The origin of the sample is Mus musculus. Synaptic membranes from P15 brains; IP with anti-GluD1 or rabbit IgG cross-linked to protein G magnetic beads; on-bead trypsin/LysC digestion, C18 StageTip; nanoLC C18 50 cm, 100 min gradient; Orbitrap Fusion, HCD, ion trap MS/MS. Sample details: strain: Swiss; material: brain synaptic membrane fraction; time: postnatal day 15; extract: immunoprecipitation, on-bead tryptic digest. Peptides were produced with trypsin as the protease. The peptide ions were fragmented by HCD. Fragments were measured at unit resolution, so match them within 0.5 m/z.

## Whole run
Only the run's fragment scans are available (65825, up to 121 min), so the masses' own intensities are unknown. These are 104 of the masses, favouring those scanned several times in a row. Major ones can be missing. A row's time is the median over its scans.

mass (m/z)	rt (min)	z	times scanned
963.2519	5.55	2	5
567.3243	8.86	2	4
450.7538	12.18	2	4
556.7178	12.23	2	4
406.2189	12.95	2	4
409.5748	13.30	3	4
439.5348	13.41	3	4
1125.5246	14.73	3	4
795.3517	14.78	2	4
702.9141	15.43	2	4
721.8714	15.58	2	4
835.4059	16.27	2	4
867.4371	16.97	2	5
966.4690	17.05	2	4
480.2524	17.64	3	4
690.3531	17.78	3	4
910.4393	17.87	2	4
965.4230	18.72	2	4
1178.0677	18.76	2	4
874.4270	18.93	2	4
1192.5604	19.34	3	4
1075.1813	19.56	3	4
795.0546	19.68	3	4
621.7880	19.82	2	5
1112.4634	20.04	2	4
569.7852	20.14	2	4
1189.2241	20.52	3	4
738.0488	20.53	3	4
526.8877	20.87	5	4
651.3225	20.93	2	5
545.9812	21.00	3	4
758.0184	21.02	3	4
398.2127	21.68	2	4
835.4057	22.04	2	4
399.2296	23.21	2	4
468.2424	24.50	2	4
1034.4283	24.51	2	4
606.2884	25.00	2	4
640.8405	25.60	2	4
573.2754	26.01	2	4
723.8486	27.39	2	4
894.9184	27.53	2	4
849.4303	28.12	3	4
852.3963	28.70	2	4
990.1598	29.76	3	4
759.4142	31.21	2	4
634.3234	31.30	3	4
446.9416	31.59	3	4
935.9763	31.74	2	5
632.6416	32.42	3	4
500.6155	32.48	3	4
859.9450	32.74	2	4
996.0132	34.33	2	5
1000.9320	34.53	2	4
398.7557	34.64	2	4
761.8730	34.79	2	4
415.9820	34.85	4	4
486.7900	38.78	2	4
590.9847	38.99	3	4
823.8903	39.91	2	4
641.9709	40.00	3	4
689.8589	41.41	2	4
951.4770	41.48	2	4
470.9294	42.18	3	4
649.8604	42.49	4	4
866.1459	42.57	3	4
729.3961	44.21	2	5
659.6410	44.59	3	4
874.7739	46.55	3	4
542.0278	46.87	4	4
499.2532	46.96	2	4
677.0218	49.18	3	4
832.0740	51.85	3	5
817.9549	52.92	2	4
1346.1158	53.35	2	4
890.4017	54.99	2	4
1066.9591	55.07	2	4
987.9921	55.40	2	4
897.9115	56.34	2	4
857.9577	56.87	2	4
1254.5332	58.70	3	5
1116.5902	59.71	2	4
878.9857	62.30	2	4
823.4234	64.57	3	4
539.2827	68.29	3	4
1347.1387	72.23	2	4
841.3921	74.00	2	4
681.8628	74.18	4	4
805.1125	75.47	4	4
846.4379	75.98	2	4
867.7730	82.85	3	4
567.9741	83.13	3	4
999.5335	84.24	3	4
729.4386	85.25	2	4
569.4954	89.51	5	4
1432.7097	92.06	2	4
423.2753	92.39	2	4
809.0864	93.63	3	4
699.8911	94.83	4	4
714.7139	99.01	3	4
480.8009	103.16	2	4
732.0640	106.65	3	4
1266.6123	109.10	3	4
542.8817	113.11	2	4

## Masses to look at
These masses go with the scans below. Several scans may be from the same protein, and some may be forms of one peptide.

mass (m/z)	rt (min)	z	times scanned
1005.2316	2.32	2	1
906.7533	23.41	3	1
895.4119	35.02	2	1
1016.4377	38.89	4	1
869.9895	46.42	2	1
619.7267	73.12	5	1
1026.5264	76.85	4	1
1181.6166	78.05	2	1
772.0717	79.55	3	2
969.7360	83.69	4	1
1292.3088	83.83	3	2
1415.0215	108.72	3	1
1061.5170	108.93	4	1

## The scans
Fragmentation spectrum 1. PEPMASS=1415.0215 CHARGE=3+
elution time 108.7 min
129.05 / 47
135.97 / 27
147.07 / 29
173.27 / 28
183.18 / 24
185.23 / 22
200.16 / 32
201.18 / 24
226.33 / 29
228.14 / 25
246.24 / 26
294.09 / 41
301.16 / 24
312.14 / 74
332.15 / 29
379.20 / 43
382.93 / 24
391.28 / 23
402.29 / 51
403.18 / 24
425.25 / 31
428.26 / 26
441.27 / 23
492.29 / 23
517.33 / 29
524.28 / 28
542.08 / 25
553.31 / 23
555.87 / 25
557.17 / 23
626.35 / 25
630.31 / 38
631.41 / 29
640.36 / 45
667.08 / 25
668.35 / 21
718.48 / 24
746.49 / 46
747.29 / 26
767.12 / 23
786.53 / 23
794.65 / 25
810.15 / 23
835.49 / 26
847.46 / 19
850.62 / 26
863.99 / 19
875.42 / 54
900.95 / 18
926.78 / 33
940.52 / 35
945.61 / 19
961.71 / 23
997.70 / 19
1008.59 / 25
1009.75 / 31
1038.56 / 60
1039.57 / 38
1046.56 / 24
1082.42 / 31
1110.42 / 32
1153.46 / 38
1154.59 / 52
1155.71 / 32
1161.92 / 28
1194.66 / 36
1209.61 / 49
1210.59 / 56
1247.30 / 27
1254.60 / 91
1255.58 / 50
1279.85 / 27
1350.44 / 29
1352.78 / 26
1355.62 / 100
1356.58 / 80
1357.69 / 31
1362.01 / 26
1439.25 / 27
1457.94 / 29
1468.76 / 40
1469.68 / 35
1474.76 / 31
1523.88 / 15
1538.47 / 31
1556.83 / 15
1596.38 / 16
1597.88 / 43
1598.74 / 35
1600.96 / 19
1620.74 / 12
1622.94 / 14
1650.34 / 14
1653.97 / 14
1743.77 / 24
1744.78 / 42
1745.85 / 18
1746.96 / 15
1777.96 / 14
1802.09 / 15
Best match: AKDPDIGENGLVTYNIVDGDGIELFEITTDYETQDGVVK (99%)
Fragment ions:
ion	m/z
y1-H2O	129.05
imm(Y)	135.97
y1	147.07
y3^2	173.27
b2-NH3	183.18
b2	200.16
y2-H2O	228.14
y2	246.24
y4	402.29
y5	517.33
b11^2	555.87
b6	640.36
y7	746.49
y7 isotope	747.29
b15^2	794.65
y8	875.42
b17^2	900.95
b9	940.52
y9	1038.56
y9 isotope	1039.57
b11	1110.42
y10	1153.46
b12	1209.61
y11	1254.60
y11 isotope	1255.58
y12	1355.62
y12 isotope	1356.58
y13	1468.76
y13 isotope	1469.68
y14	1597.88
y14 isotope	1598.74
y15	1744.78
y15 isotope	1745.85

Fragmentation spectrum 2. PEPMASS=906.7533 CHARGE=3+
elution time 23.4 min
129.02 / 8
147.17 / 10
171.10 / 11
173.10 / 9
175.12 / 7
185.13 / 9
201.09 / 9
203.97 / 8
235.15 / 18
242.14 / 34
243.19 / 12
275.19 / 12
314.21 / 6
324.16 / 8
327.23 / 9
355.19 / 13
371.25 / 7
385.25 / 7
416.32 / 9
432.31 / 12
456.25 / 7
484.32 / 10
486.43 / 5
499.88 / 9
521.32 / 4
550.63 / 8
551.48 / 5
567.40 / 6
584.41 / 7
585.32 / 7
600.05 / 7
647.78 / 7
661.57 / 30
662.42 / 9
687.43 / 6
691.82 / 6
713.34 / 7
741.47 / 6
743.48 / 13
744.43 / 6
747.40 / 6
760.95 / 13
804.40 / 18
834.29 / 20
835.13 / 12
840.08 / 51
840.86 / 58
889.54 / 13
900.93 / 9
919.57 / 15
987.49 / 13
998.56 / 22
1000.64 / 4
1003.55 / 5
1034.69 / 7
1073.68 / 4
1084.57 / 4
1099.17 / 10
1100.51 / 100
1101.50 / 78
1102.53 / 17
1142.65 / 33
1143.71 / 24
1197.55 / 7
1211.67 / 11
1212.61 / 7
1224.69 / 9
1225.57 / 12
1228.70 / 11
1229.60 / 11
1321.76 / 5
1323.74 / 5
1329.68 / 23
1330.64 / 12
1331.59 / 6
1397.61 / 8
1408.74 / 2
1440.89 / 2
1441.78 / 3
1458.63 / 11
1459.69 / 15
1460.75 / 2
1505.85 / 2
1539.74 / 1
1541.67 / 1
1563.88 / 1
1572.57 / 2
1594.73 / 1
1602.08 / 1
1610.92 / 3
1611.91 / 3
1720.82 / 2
Best match: AEPHSEDDSRDASPPEPASPTIGLDK (99%)
Fragment ions:
ion	m/z
y1-H2O	129.02
y1	147.17
a2	173.10
b2	201.09
y4	432.31
y10^2	499.88
y17^3	584.41
y13^2	661.57
y7	743.48
y7 isotope	744.43
y24^3	840.08
y18^2	919.57
y10	998.56
y20^2	1034.69
y21^2	1099.17
y22^2	1142.65
y12	1224.69
y13	1321.76
b13	1397.61
y14	1408.74
y16	1594.73
b16	1720.82

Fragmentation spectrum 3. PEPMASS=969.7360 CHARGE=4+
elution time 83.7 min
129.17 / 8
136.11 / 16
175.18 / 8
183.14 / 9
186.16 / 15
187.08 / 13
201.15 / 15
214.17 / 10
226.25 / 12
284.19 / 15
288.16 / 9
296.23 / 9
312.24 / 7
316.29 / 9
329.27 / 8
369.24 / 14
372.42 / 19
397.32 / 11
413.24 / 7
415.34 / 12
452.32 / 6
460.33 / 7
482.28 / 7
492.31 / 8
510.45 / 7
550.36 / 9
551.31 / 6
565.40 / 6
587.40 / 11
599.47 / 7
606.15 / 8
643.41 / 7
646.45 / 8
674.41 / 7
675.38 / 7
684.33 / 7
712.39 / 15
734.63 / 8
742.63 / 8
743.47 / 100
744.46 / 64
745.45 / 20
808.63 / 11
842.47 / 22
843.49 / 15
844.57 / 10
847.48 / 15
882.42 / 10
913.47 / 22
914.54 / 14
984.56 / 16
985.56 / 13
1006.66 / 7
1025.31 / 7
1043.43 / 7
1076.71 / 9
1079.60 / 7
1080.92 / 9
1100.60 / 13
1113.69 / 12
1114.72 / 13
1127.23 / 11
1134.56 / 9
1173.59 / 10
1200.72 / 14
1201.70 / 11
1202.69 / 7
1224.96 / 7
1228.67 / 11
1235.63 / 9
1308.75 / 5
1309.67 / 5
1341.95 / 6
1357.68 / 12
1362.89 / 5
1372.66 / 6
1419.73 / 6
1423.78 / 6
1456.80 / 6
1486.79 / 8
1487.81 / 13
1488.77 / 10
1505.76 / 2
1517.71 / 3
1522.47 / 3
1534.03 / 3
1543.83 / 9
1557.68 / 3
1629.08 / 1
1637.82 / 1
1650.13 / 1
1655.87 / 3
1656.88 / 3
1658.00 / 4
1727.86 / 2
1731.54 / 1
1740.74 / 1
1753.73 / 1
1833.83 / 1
Best match: VTITLTDVNDNPPKFPQSVYQMSVSEAAVPGEEVGR at M+1 (90%)
Fragment ions:
ion	m/z
imm(Y)	136.11
y1	175.18
b2-H2O	183.14
b2	201.15
y2-H2O	214.17
b3-H2O	296.23
y7^2	372.42
b4-H2O	397.32
b4	415.34
y4	460.33
b5-H2O	510.45
y6	646.45
y7	743.47
y8	842.47
y9	913.47
y9 isotope	914.54
y10	984.56
y11	1113.69
y12	1200.72
y12 isotope	1201.70
y15	1517.71
b15	1655.87
b15 isotope	1656.88

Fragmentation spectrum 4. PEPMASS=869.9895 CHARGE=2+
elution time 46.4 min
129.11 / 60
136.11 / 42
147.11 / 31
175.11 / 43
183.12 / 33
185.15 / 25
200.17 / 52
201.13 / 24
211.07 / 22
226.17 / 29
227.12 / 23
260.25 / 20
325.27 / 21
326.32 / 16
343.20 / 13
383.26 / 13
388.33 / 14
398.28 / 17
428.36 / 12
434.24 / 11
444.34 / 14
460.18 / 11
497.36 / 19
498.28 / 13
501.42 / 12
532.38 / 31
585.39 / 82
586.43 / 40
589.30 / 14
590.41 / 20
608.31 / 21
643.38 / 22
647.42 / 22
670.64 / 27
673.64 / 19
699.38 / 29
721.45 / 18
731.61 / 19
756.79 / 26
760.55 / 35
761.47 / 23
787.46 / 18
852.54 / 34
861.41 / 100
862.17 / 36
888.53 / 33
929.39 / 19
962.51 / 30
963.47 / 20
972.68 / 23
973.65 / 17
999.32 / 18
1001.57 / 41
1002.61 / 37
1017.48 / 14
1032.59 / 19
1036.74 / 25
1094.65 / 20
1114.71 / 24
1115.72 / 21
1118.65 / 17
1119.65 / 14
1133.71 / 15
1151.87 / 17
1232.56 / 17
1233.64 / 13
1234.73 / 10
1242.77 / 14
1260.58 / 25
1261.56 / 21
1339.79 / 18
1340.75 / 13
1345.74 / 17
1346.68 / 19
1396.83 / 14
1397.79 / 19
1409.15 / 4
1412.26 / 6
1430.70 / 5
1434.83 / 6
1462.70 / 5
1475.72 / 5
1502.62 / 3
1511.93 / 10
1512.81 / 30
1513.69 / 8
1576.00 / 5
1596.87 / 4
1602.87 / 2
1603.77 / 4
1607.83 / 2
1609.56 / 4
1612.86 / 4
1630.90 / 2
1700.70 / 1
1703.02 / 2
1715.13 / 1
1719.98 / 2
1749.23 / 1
Best match: QVDGPQLLQLDGSKLK (99%)
Fragment ions:
ion	m/z
y1-H2O	129.11
y1	147.11
a2	200.17
b2-NH3	211.07
y2	260.25
b3-H2O	325.27
b3	343.20
b4-NH3	383.26
y3	388.33
b5	497.36
y9^2	501.42
y5	532.38
b6-NH3	608.31
y6	647.42
y12^2	670.64
b7-NH3	721.45
y7	760.55
precursor-H2O^2	861.41
y8	888.53
b9-NH3	962.51
b9-NH3 isotope	963.47
y9	1001.57
y10	1114.71
y10 isotope	1115.72
y11	1242.77
y12	1339.79
y12 isotope	1340.75
y13	1396.83
b14-NH3	1462.70
y14	1511.93
b15-NH3	1576.00

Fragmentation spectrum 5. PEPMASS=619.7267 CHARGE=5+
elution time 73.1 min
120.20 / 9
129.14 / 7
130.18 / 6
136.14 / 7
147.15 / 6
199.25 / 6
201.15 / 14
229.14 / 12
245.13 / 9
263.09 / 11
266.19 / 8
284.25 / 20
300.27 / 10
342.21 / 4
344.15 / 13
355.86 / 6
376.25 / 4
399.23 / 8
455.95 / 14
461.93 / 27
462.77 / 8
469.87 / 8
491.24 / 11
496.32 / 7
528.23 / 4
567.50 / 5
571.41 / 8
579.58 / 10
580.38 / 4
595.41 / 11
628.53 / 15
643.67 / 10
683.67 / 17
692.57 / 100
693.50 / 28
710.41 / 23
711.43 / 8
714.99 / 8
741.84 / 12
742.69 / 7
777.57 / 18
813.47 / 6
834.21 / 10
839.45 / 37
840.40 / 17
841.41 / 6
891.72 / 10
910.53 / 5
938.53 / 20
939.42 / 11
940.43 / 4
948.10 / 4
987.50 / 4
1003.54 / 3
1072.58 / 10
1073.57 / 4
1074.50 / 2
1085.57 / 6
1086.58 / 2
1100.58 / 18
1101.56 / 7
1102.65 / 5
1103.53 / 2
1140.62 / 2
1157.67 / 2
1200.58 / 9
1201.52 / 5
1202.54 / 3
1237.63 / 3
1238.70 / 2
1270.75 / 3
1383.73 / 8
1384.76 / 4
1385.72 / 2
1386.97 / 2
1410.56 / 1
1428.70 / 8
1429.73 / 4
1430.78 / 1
Best match: LREPVDEVFDLDLAVPETTRLDSSLHK (99%)
Fragment ions:
ion	m/z
imm(F)	120.20
y1-H2O	129.14
y1	147.15
y3^2	199.25
y2-H2O	266.19
y2	284.25
b6^2	355.86
b3	399.23
b8^2	469.87
b4	496.32
y5	571.41
y10^2	579.58
b5	595.41
y12^2	692.57
b6	710.41
b6 isotope	711.43
b12^2	714.99
y13^2	741.84
y14^2	777.57
y15^2 or y22^3	834.21
b7	839.45
b7 isotope	840.40
y16^2	891.72
a8	910.53
b8	938.53
b8 isotope	939.42
y17^2	948.10
b9	1085.57
b9 isotope	1086.58
y10	1157.67
b10	1200.58
b10 isotope	1201.52
y12	1383.73
y12 isotope	1384.76
b12	1428.70
b12 isotope	1429.73

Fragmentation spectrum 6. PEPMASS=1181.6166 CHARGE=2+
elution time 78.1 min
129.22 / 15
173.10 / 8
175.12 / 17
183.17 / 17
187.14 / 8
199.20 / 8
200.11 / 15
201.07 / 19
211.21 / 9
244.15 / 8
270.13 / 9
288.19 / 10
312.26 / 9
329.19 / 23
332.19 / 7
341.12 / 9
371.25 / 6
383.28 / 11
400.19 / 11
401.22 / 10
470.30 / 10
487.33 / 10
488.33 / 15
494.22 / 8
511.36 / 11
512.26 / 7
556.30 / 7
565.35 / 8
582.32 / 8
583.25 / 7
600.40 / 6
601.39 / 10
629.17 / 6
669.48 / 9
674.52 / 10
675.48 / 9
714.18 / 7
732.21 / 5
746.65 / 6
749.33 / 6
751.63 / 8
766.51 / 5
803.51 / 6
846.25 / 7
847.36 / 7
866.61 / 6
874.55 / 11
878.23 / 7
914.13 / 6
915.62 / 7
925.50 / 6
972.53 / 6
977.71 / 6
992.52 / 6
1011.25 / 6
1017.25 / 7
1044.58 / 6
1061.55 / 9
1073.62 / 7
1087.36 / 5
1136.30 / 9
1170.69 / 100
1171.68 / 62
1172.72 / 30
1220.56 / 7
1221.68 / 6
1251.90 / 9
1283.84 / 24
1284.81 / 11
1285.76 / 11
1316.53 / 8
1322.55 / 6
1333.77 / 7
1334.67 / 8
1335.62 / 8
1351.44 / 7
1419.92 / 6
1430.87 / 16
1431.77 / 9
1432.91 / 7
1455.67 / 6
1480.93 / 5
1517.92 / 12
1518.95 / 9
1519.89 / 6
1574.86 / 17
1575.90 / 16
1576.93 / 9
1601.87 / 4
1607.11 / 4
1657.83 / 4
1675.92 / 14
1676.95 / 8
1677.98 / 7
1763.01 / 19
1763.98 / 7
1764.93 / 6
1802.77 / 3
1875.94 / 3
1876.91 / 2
Best match: AQEASLSTGSFLPAQAESVSLIR (99%)
Fragment ions:
ion	m/z
y1	175.12
b2-NH3	183.17
b2	200.11
y2	288.19
b3-NH3	312.26
b3	329.19
y3-H2O or b4-NH3	383.28
b4	400.19
b5-NH3 or y4-H2O	470.30
b5	487.33
y4	488.33
b6-H2O	582.32
b6	600.40
b7-H2O	669.48
y6	674.52
y7	803.51
y8	874.55
b11-H2O	1061.55
y10	1073.62
y11	1170.69
y11 isotope	1171.68
y12	1283.84
y12 isotope	1284.81
y13	1430.87
y13 isotope	1431.77
y14	1517.92
y14 isotope	1518.95
y15	1574.86
y15 isotope	1575.90
y16-H2O	1657.83
y16	1675.92
y16 isotope	1676.95
y17	1763.01
y17 isotope	1763.98
y18	1875.94
y18 isotope	1876.91

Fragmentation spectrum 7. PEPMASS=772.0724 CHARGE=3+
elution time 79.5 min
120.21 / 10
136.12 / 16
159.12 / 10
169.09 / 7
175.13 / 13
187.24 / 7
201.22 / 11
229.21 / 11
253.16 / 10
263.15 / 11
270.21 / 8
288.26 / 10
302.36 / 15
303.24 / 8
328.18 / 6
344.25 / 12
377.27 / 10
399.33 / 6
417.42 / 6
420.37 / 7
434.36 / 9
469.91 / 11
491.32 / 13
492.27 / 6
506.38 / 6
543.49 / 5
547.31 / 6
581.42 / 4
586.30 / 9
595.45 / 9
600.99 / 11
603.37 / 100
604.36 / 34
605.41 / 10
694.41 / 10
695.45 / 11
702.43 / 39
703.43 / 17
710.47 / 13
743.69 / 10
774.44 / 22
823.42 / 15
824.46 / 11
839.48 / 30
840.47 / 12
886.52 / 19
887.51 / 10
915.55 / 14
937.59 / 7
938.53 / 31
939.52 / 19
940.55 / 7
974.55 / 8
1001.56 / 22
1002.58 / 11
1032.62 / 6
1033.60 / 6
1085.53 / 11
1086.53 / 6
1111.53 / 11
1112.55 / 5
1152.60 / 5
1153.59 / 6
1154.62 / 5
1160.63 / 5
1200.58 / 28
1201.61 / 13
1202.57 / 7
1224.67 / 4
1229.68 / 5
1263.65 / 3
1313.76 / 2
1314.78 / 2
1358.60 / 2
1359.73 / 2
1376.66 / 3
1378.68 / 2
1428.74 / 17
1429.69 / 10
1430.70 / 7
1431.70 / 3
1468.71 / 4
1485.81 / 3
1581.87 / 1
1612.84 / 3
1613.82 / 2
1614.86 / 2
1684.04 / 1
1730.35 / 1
Relative to scan 5, this peptide measures about 780.40 Da lighter. Recurring here: scan 5's b5, b6, b7, b8, b8^2, b9, b10 and b12. Shifted by that mass, divided by the ion's charge: scan 5's y10 to 377.27 (y3 here), y12 to 603.37 (y5 here), y12^2 to 302.36 (y5^2 here).
Best match: LREPVDEVFDLDLAVPETTR (99%)
Fragment ions:
ion	m/z
imm(F)	120.21
y1	175.13
b2-NH3	253.16
b2	270.21
y5^2	302.36
y3	377.27
b3	399.33
b7^2	420.37
b8^2	469.91
y4	506.38
b9^2	543.49
y5-NH3	586.30
b5	595.45
b10^2	600.99
y5	603.37
y5 isotope	604.36
y6	702.43
y6 isotope	703.43
b6	710.47
b7	839.48
b7 isotope	840.47
y8	886.52
y8 isotope	887.51
b8	938.53
b8 isotope	939.52
y9	1001.56
y9 isotope	1002.58
b9	1085.53
b9 isotope	1086.53
b10	1200.58
b10 isotope	1201.61
y11	1229.68
b11	1313.76
b11 isotope	1314.78
y12-NH3	1359.73
y12	1376.66
b12	1428.74
b12 isotope	1429.69
b14	1612.84
b14 isotope	1613.82

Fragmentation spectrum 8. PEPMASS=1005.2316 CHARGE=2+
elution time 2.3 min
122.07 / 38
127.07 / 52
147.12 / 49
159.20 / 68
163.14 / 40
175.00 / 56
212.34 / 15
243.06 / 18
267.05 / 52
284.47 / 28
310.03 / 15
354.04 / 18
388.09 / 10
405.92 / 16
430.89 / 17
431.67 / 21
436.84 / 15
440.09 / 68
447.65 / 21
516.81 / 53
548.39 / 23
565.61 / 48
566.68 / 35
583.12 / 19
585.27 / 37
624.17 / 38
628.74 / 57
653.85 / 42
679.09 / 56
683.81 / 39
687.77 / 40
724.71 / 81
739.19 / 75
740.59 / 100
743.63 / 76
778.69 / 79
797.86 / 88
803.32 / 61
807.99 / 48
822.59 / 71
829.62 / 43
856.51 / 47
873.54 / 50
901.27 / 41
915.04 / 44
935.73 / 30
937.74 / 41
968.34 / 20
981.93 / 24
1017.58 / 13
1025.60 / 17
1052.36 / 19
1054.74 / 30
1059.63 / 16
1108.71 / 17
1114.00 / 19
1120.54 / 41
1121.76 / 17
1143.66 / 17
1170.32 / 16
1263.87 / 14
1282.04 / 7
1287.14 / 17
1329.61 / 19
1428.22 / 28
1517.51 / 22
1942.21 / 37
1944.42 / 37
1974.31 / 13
Best match: unidentified

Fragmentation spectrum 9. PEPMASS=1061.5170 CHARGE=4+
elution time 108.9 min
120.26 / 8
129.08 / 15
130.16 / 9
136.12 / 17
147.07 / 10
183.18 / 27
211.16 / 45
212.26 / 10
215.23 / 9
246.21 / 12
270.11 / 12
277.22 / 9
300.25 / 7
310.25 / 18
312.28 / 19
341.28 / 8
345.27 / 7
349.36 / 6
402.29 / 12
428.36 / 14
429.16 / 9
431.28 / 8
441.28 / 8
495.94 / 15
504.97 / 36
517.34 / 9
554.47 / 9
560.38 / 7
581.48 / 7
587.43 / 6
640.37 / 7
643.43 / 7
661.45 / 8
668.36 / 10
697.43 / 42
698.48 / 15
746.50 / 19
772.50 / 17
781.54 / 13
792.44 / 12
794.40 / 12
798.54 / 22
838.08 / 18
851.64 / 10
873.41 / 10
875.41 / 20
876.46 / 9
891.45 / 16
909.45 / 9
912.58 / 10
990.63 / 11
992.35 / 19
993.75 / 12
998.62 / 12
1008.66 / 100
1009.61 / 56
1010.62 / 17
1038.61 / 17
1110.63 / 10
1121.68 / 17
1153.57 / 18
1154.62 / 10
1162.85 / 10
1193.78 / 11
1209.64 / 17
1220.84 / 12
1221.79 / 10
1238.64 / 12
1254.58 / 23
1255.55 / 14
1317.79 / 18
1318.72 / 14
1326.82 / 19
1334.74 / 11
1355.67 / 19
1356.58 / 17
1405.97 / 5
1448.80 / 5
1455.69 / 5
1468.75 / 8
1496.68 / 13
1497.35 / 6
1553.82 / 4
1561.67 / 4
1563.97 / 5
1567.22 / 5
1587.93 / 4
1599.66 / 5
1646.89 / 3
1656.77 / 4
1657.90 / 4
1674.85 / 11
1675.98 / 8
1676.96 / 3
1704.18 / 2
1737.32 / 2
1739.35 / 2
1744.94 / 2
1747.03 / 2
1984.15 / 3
Same neutral mass as scan 1, at another charge and at about the same time. The peaks in common include scan 1's y7, y8, y9, y10, y11, y12, y13 and y15.
Best match: AKDPDIGENGLVTYNIVDGDGIELFEITTDYETQDGVVK (99%)
Fragment ions:
ion	m/z
imm(F)	120.26
imm(Y)	136.12
y1	147.07
b2-NH3	183.18
y2	246.21
y3	345.27
b7^2	349.36
y4	402.29
y5	517.34
b6	640.37
b7	697.43
b7 isotope	698.48
y7	746.50
b15^2	794.40
y8	875.41
y8 isotope	876.46
y9	1038.61
b11	1110.63
y10	1153.57
y10 isotope	1154.62
b23^2	1193.78
b12	1209.64
y11	1254.58
y11 isotope	1255.55
y12	1355.67
y12 isotope	1356.58
b14-H2O	1455.69
y13	1468.75
y28^2	1567.22
b15	1587.93
y15	1744.94

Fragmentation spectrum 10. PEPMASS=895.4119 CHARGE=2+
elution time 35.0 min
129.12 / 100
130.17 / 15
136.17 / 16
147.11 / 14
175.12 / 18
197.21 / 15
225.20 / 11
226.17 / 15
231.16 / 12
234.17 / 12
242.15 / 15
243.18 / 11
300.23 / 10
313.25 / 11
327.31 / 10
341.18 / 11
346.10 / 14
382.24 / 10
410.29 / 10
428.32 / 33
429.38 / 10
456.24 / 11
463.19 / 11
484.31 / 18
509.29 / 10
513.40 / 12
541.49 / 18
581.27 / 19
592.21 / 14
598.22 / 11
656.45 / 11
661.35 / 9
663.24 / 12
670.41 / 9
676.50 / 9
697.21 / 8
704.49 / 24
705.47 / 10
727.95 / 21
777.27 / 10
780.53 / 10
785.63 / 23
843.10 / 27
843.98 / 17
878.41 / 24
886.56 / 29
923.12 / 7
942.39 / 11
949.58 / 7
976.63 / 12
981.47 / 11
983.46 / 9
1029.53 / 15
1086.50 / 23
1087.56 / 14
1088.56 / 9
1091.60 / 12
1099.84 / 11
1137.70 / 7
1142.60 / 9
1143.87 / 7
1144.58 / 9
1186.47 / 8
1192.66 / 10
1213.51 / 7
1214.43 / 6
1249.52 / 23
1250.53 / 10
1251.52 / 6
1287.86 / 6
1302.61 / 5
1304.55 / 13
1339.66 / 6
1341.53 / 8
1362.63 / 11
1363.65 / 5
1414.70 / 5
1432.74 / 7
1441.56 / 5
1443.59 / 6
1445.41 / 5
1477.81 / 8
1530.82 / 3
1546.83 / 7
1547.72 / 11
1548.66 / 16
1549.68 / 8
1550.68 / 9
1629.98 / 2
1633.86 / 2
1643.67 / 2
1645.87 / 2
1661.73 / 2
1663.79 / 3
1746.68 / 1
Best match: KLADLYGSKDTFDDDS (99%)
Fragment ions:
ion	m/z
imm(Y)	136.17
b2-NH3	225.20
b2	242.15
b3	313.25
b4-H2O	410.29
b4	428.32
b4 isotope	429.38
a5	513.40
b5	541.49
y5-NH3	581.27
y5	598.22
b12^2	670.41
a6	676.50
b6	704.49
b6 isotope	705.47
b13^2	727.95
b14^2	785.63
b15^2	843.10
precursor-H2O^2	886.56
y8	942.39
b9	976.63
y9	1029.53
y10	1086.50
y10 isotope	1087.56
b10	1091.60
b11	1192.66
y11	1249.52
y11 isotope	1250.53
b12	1339.66
y12	1362.63
y12 isotope	1363.65
y13	1477.81
y14-H2O	1530.82
y14	1548.66
y14 isotope	1549.68
y15-H2O	1643.67
y15	1661.73

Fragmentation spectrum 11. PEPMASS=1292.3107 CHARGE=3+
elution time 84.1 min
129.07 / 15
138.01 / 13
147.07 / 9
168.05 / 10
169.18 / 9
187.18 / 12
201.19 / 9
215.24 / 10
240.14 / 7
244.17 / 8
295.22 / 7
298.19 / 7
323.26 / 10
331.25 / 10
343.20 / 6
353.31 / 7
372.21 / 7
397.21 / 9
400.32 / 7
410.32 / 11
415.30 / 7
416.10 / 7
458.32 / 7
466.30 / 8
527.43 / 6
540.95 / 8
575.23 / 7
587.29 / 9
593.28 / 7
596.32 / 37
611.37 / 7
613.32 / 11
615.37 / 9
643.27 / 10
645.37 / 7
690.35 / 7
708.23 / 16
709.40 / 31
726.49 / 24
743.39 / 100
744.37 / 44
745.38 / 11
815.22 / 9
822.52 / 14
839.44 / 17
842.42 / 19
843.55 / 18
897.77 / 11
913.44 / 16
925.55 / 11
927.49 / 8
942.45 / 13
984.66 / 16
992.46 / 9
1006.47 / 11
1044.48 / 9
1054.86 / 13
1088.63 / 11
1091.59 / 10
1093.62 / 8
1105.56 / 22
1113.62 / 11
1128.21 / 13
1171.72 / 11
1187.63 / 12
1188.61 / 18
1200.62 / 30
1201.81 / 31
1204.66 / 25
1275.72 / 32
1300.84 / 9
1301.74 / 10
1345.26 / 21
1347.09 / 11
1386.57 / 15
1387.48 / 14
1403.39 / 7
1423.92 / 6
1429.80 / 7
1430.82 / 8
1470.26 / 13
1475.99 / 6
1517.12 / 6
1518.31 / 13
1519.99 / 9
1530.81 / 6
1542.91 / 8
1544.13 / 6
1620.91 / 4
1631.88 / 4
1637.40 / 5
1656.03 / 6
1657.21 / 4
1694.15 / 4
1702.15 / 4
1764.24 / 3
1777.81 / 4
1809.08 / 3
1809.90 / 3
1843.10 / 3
Best match: VTITLTDVNDNPPKFPQSVYQMSVSEAAVPGEEVGR (90%)
Fragment ions:
ion	m/z
b2	201.19
y5^2	295.22
y3	331.25
y7^2	372.21
b4-H2O	397.21
b4	415.30
b6-H2O	611.37
b7-H2O or y7-NH3	726.49
y7	743.39
y8	842.42
y9	913.44
b18^2 or y10	984.66
y29^3 or a10	1044.48
y11	1113.62
y12	1200.62
y25^2	1345.26
y14	1386.57
y14 isotope	1387.48
b15	1656.03
b15 isotope	1657.21

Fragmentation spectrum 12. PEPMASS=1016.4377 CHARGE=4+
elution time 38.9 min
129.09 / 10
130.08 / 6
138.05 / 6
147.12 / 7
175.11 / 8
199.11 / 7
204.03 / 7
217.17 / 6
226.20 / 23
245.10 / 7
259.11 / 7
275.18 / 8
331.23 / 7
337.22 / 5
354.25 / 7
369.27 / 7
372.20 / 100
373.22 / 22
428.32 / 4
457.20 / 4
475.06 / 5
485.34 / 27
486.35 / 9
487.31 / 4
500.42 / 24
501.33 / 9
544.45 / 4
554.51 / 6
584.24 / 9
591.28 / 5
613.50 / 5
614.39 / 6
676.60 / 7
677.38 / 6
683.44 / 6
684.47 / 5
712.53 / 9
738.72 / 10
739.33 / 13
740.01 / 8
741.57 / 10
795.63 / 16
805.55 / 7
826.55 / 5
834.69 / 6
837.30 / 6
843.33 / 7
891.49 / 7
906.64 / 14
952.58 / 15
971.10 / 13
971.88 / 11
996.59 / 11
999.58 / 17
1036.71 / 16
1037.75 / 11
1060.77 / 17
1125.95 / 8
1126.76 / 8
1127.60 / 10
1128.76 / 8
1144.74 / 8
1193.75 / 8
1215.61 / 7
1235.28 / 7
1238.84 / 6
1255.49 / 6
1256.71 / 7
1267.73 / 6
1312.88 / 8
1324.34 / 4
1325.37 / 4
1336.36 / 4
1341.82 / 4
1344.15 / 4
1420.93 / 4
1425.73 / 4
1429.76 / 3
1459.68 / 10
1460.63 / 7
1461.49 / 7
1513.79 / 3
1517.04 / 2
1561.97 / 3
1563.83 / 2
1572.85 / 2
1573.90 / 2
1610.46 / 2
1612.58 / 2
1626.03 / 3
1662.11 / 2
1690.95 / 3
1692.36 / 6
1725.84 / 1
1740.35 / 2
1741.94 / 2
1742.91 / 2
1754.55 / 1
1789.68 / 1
Best match: KMAPPPKEVEEDSEDEEMSEDEDDSSGEEEVVIPQK (99%)
Fragment ions:
ion	m/z
y1-H2O	129.09
y2^2	138.05
y1	147.12
y2	275.18
b3	331.23
y3-H2O	354.25
y3	372.20
y3 isotope	373.22
b4	428.32
y4	485.34
y4 isotope	486.35
b10^2	554.51
y5	584.24
y6	683.44
b16^2	906.64
b17^2	971.10
y18^2	996.59
b18^2	1036.71
y10	1127.60
y10 isotope	1128.76
b20^2	1144.74
b26-H2O^2	1459.68
y14-H2O	1513.79
b29^2	1626.03

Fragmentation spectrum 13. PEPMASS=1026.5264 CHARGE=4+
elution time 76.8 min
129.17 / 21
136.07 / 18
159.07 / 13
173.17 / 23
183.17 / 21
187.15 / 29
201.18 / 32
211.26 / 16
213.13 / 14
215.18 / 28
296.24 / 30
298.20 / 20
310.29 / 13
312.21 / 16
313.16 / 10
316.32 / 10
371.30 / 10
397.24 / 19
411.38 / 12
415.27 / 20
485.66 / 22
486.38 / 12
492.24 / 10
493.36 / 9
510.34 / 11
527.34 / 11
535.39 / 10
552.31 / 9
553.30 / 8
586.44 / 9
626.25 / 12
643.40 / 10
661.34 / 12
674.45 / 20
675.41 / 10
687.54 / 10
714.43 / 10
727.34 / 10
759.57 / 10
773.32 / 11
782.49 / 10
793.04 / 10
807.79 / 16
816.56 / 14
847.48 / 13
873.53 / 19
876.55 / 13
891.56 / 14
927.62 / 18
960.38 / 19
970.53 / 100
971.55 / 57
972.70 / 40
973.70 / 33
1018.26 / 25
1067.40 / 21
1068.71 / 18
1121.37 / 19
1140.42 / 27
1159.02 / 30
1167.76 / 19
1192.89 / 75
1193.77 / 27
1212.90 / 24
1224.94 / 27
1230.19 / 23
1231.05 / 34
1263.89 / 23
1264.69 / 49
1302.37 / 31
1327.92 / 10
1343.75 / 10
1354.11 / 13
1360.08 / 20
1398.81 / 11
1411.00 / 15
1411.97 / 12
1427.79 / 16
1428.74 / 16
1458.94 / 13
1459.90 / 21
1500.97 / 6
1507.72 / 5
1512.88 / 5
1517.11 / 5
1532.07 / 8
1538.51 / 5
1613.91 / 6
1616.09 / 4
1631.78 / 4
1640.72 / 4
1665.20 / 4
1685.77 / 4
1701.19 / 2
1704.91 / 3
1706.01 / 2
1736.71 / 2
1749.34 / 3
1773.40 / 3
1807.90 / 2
Best match: VTITLTDVNDNPPKFPQSVYQMSVSEAAVPGEEVGRVK at M+1 (85%) or anything else (15%)
Fragment ions:
ion	m/z
y1-H2O	129.17
imm(Y)	136.07
a2	173.17
b2-H2O	183.17
b2	201.18
b3-H2O	296.24
b4-H2O	397.24
b4	415.27
b5-H2O	510.34
y10^2	535.39
y6	687.54
y14^2	714.43
y7 or y23^3	816.56
y8	873.53
y9	970.53
y9 isotope	971.55
y11	1140.42
y32^3	1159.02
y34^3	1230.19
y35^3	1263.89
y14	1427.79
y14 isotope	1428.74
y27^2	1458.94
b28^2	1517.11
y16	1613.91

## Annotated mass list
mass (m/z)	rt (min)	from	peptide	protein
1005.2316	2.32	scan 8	not assigned	-
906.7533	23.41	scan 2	AEPHSEDDSRDASPPEPASPTIGLDK	Samd14
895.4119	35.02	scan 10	KLADLYGSKDTFDDDS	Cdh11
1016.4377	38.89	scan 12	KMAPPPKEVEEDSEDEEMSEDEDDSSGEEEVVIPQK	Ncl
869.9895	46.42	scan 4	QVDGPQLLQLDGSKLK	Samd14
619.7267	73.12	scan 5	LREPVDEVFDLDLAVPETTRLDSSLHK	Samd14
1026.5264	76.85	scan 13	VTITLTDVNDNPPKFPQSVYQMSVSEAAVPGEEVGRVK at M+1	Cdh11
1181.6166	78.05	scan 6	AQEASLSTGSFLPAQAESVSLIR	Ccp110
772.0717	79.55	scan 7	LREPVDEVFDLDLAVPETTR	Samd14
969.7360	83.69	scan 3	VTITLTDVNDNPPKFPQSVYQMSVSEAAVPGEEVGR at M+1	Cdh11
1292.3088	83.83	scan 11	VTITLTDVNDNPPKFPQSVYQMSVSEAAVPGEEVGR	Cdh11
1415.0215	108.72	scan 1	AKDPDIGENGLVTYNIVDGDGIELFEITTDYETQDGVVK	Cdh11
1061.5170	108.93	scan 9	AKDPDIGENGLVTYNIVDGDGIELFEITTDYETQDGVVK	Cdh11

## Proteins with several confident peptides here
- Scans 1, 3, 9, 10, 11 and 13: 4 peptides of Cadherin-11 (Cdh11, P55288). These scans cover residues 254-330 and 781-796 of its 796 residues.
- Scans 2, 4, 5 and 7: 4 peptides of Sterile alpha motif domain-containing protein 14 (Samd14, Q8K070). These scans cover residues 6-32, 161-186 and 351-366 of its 417 residues.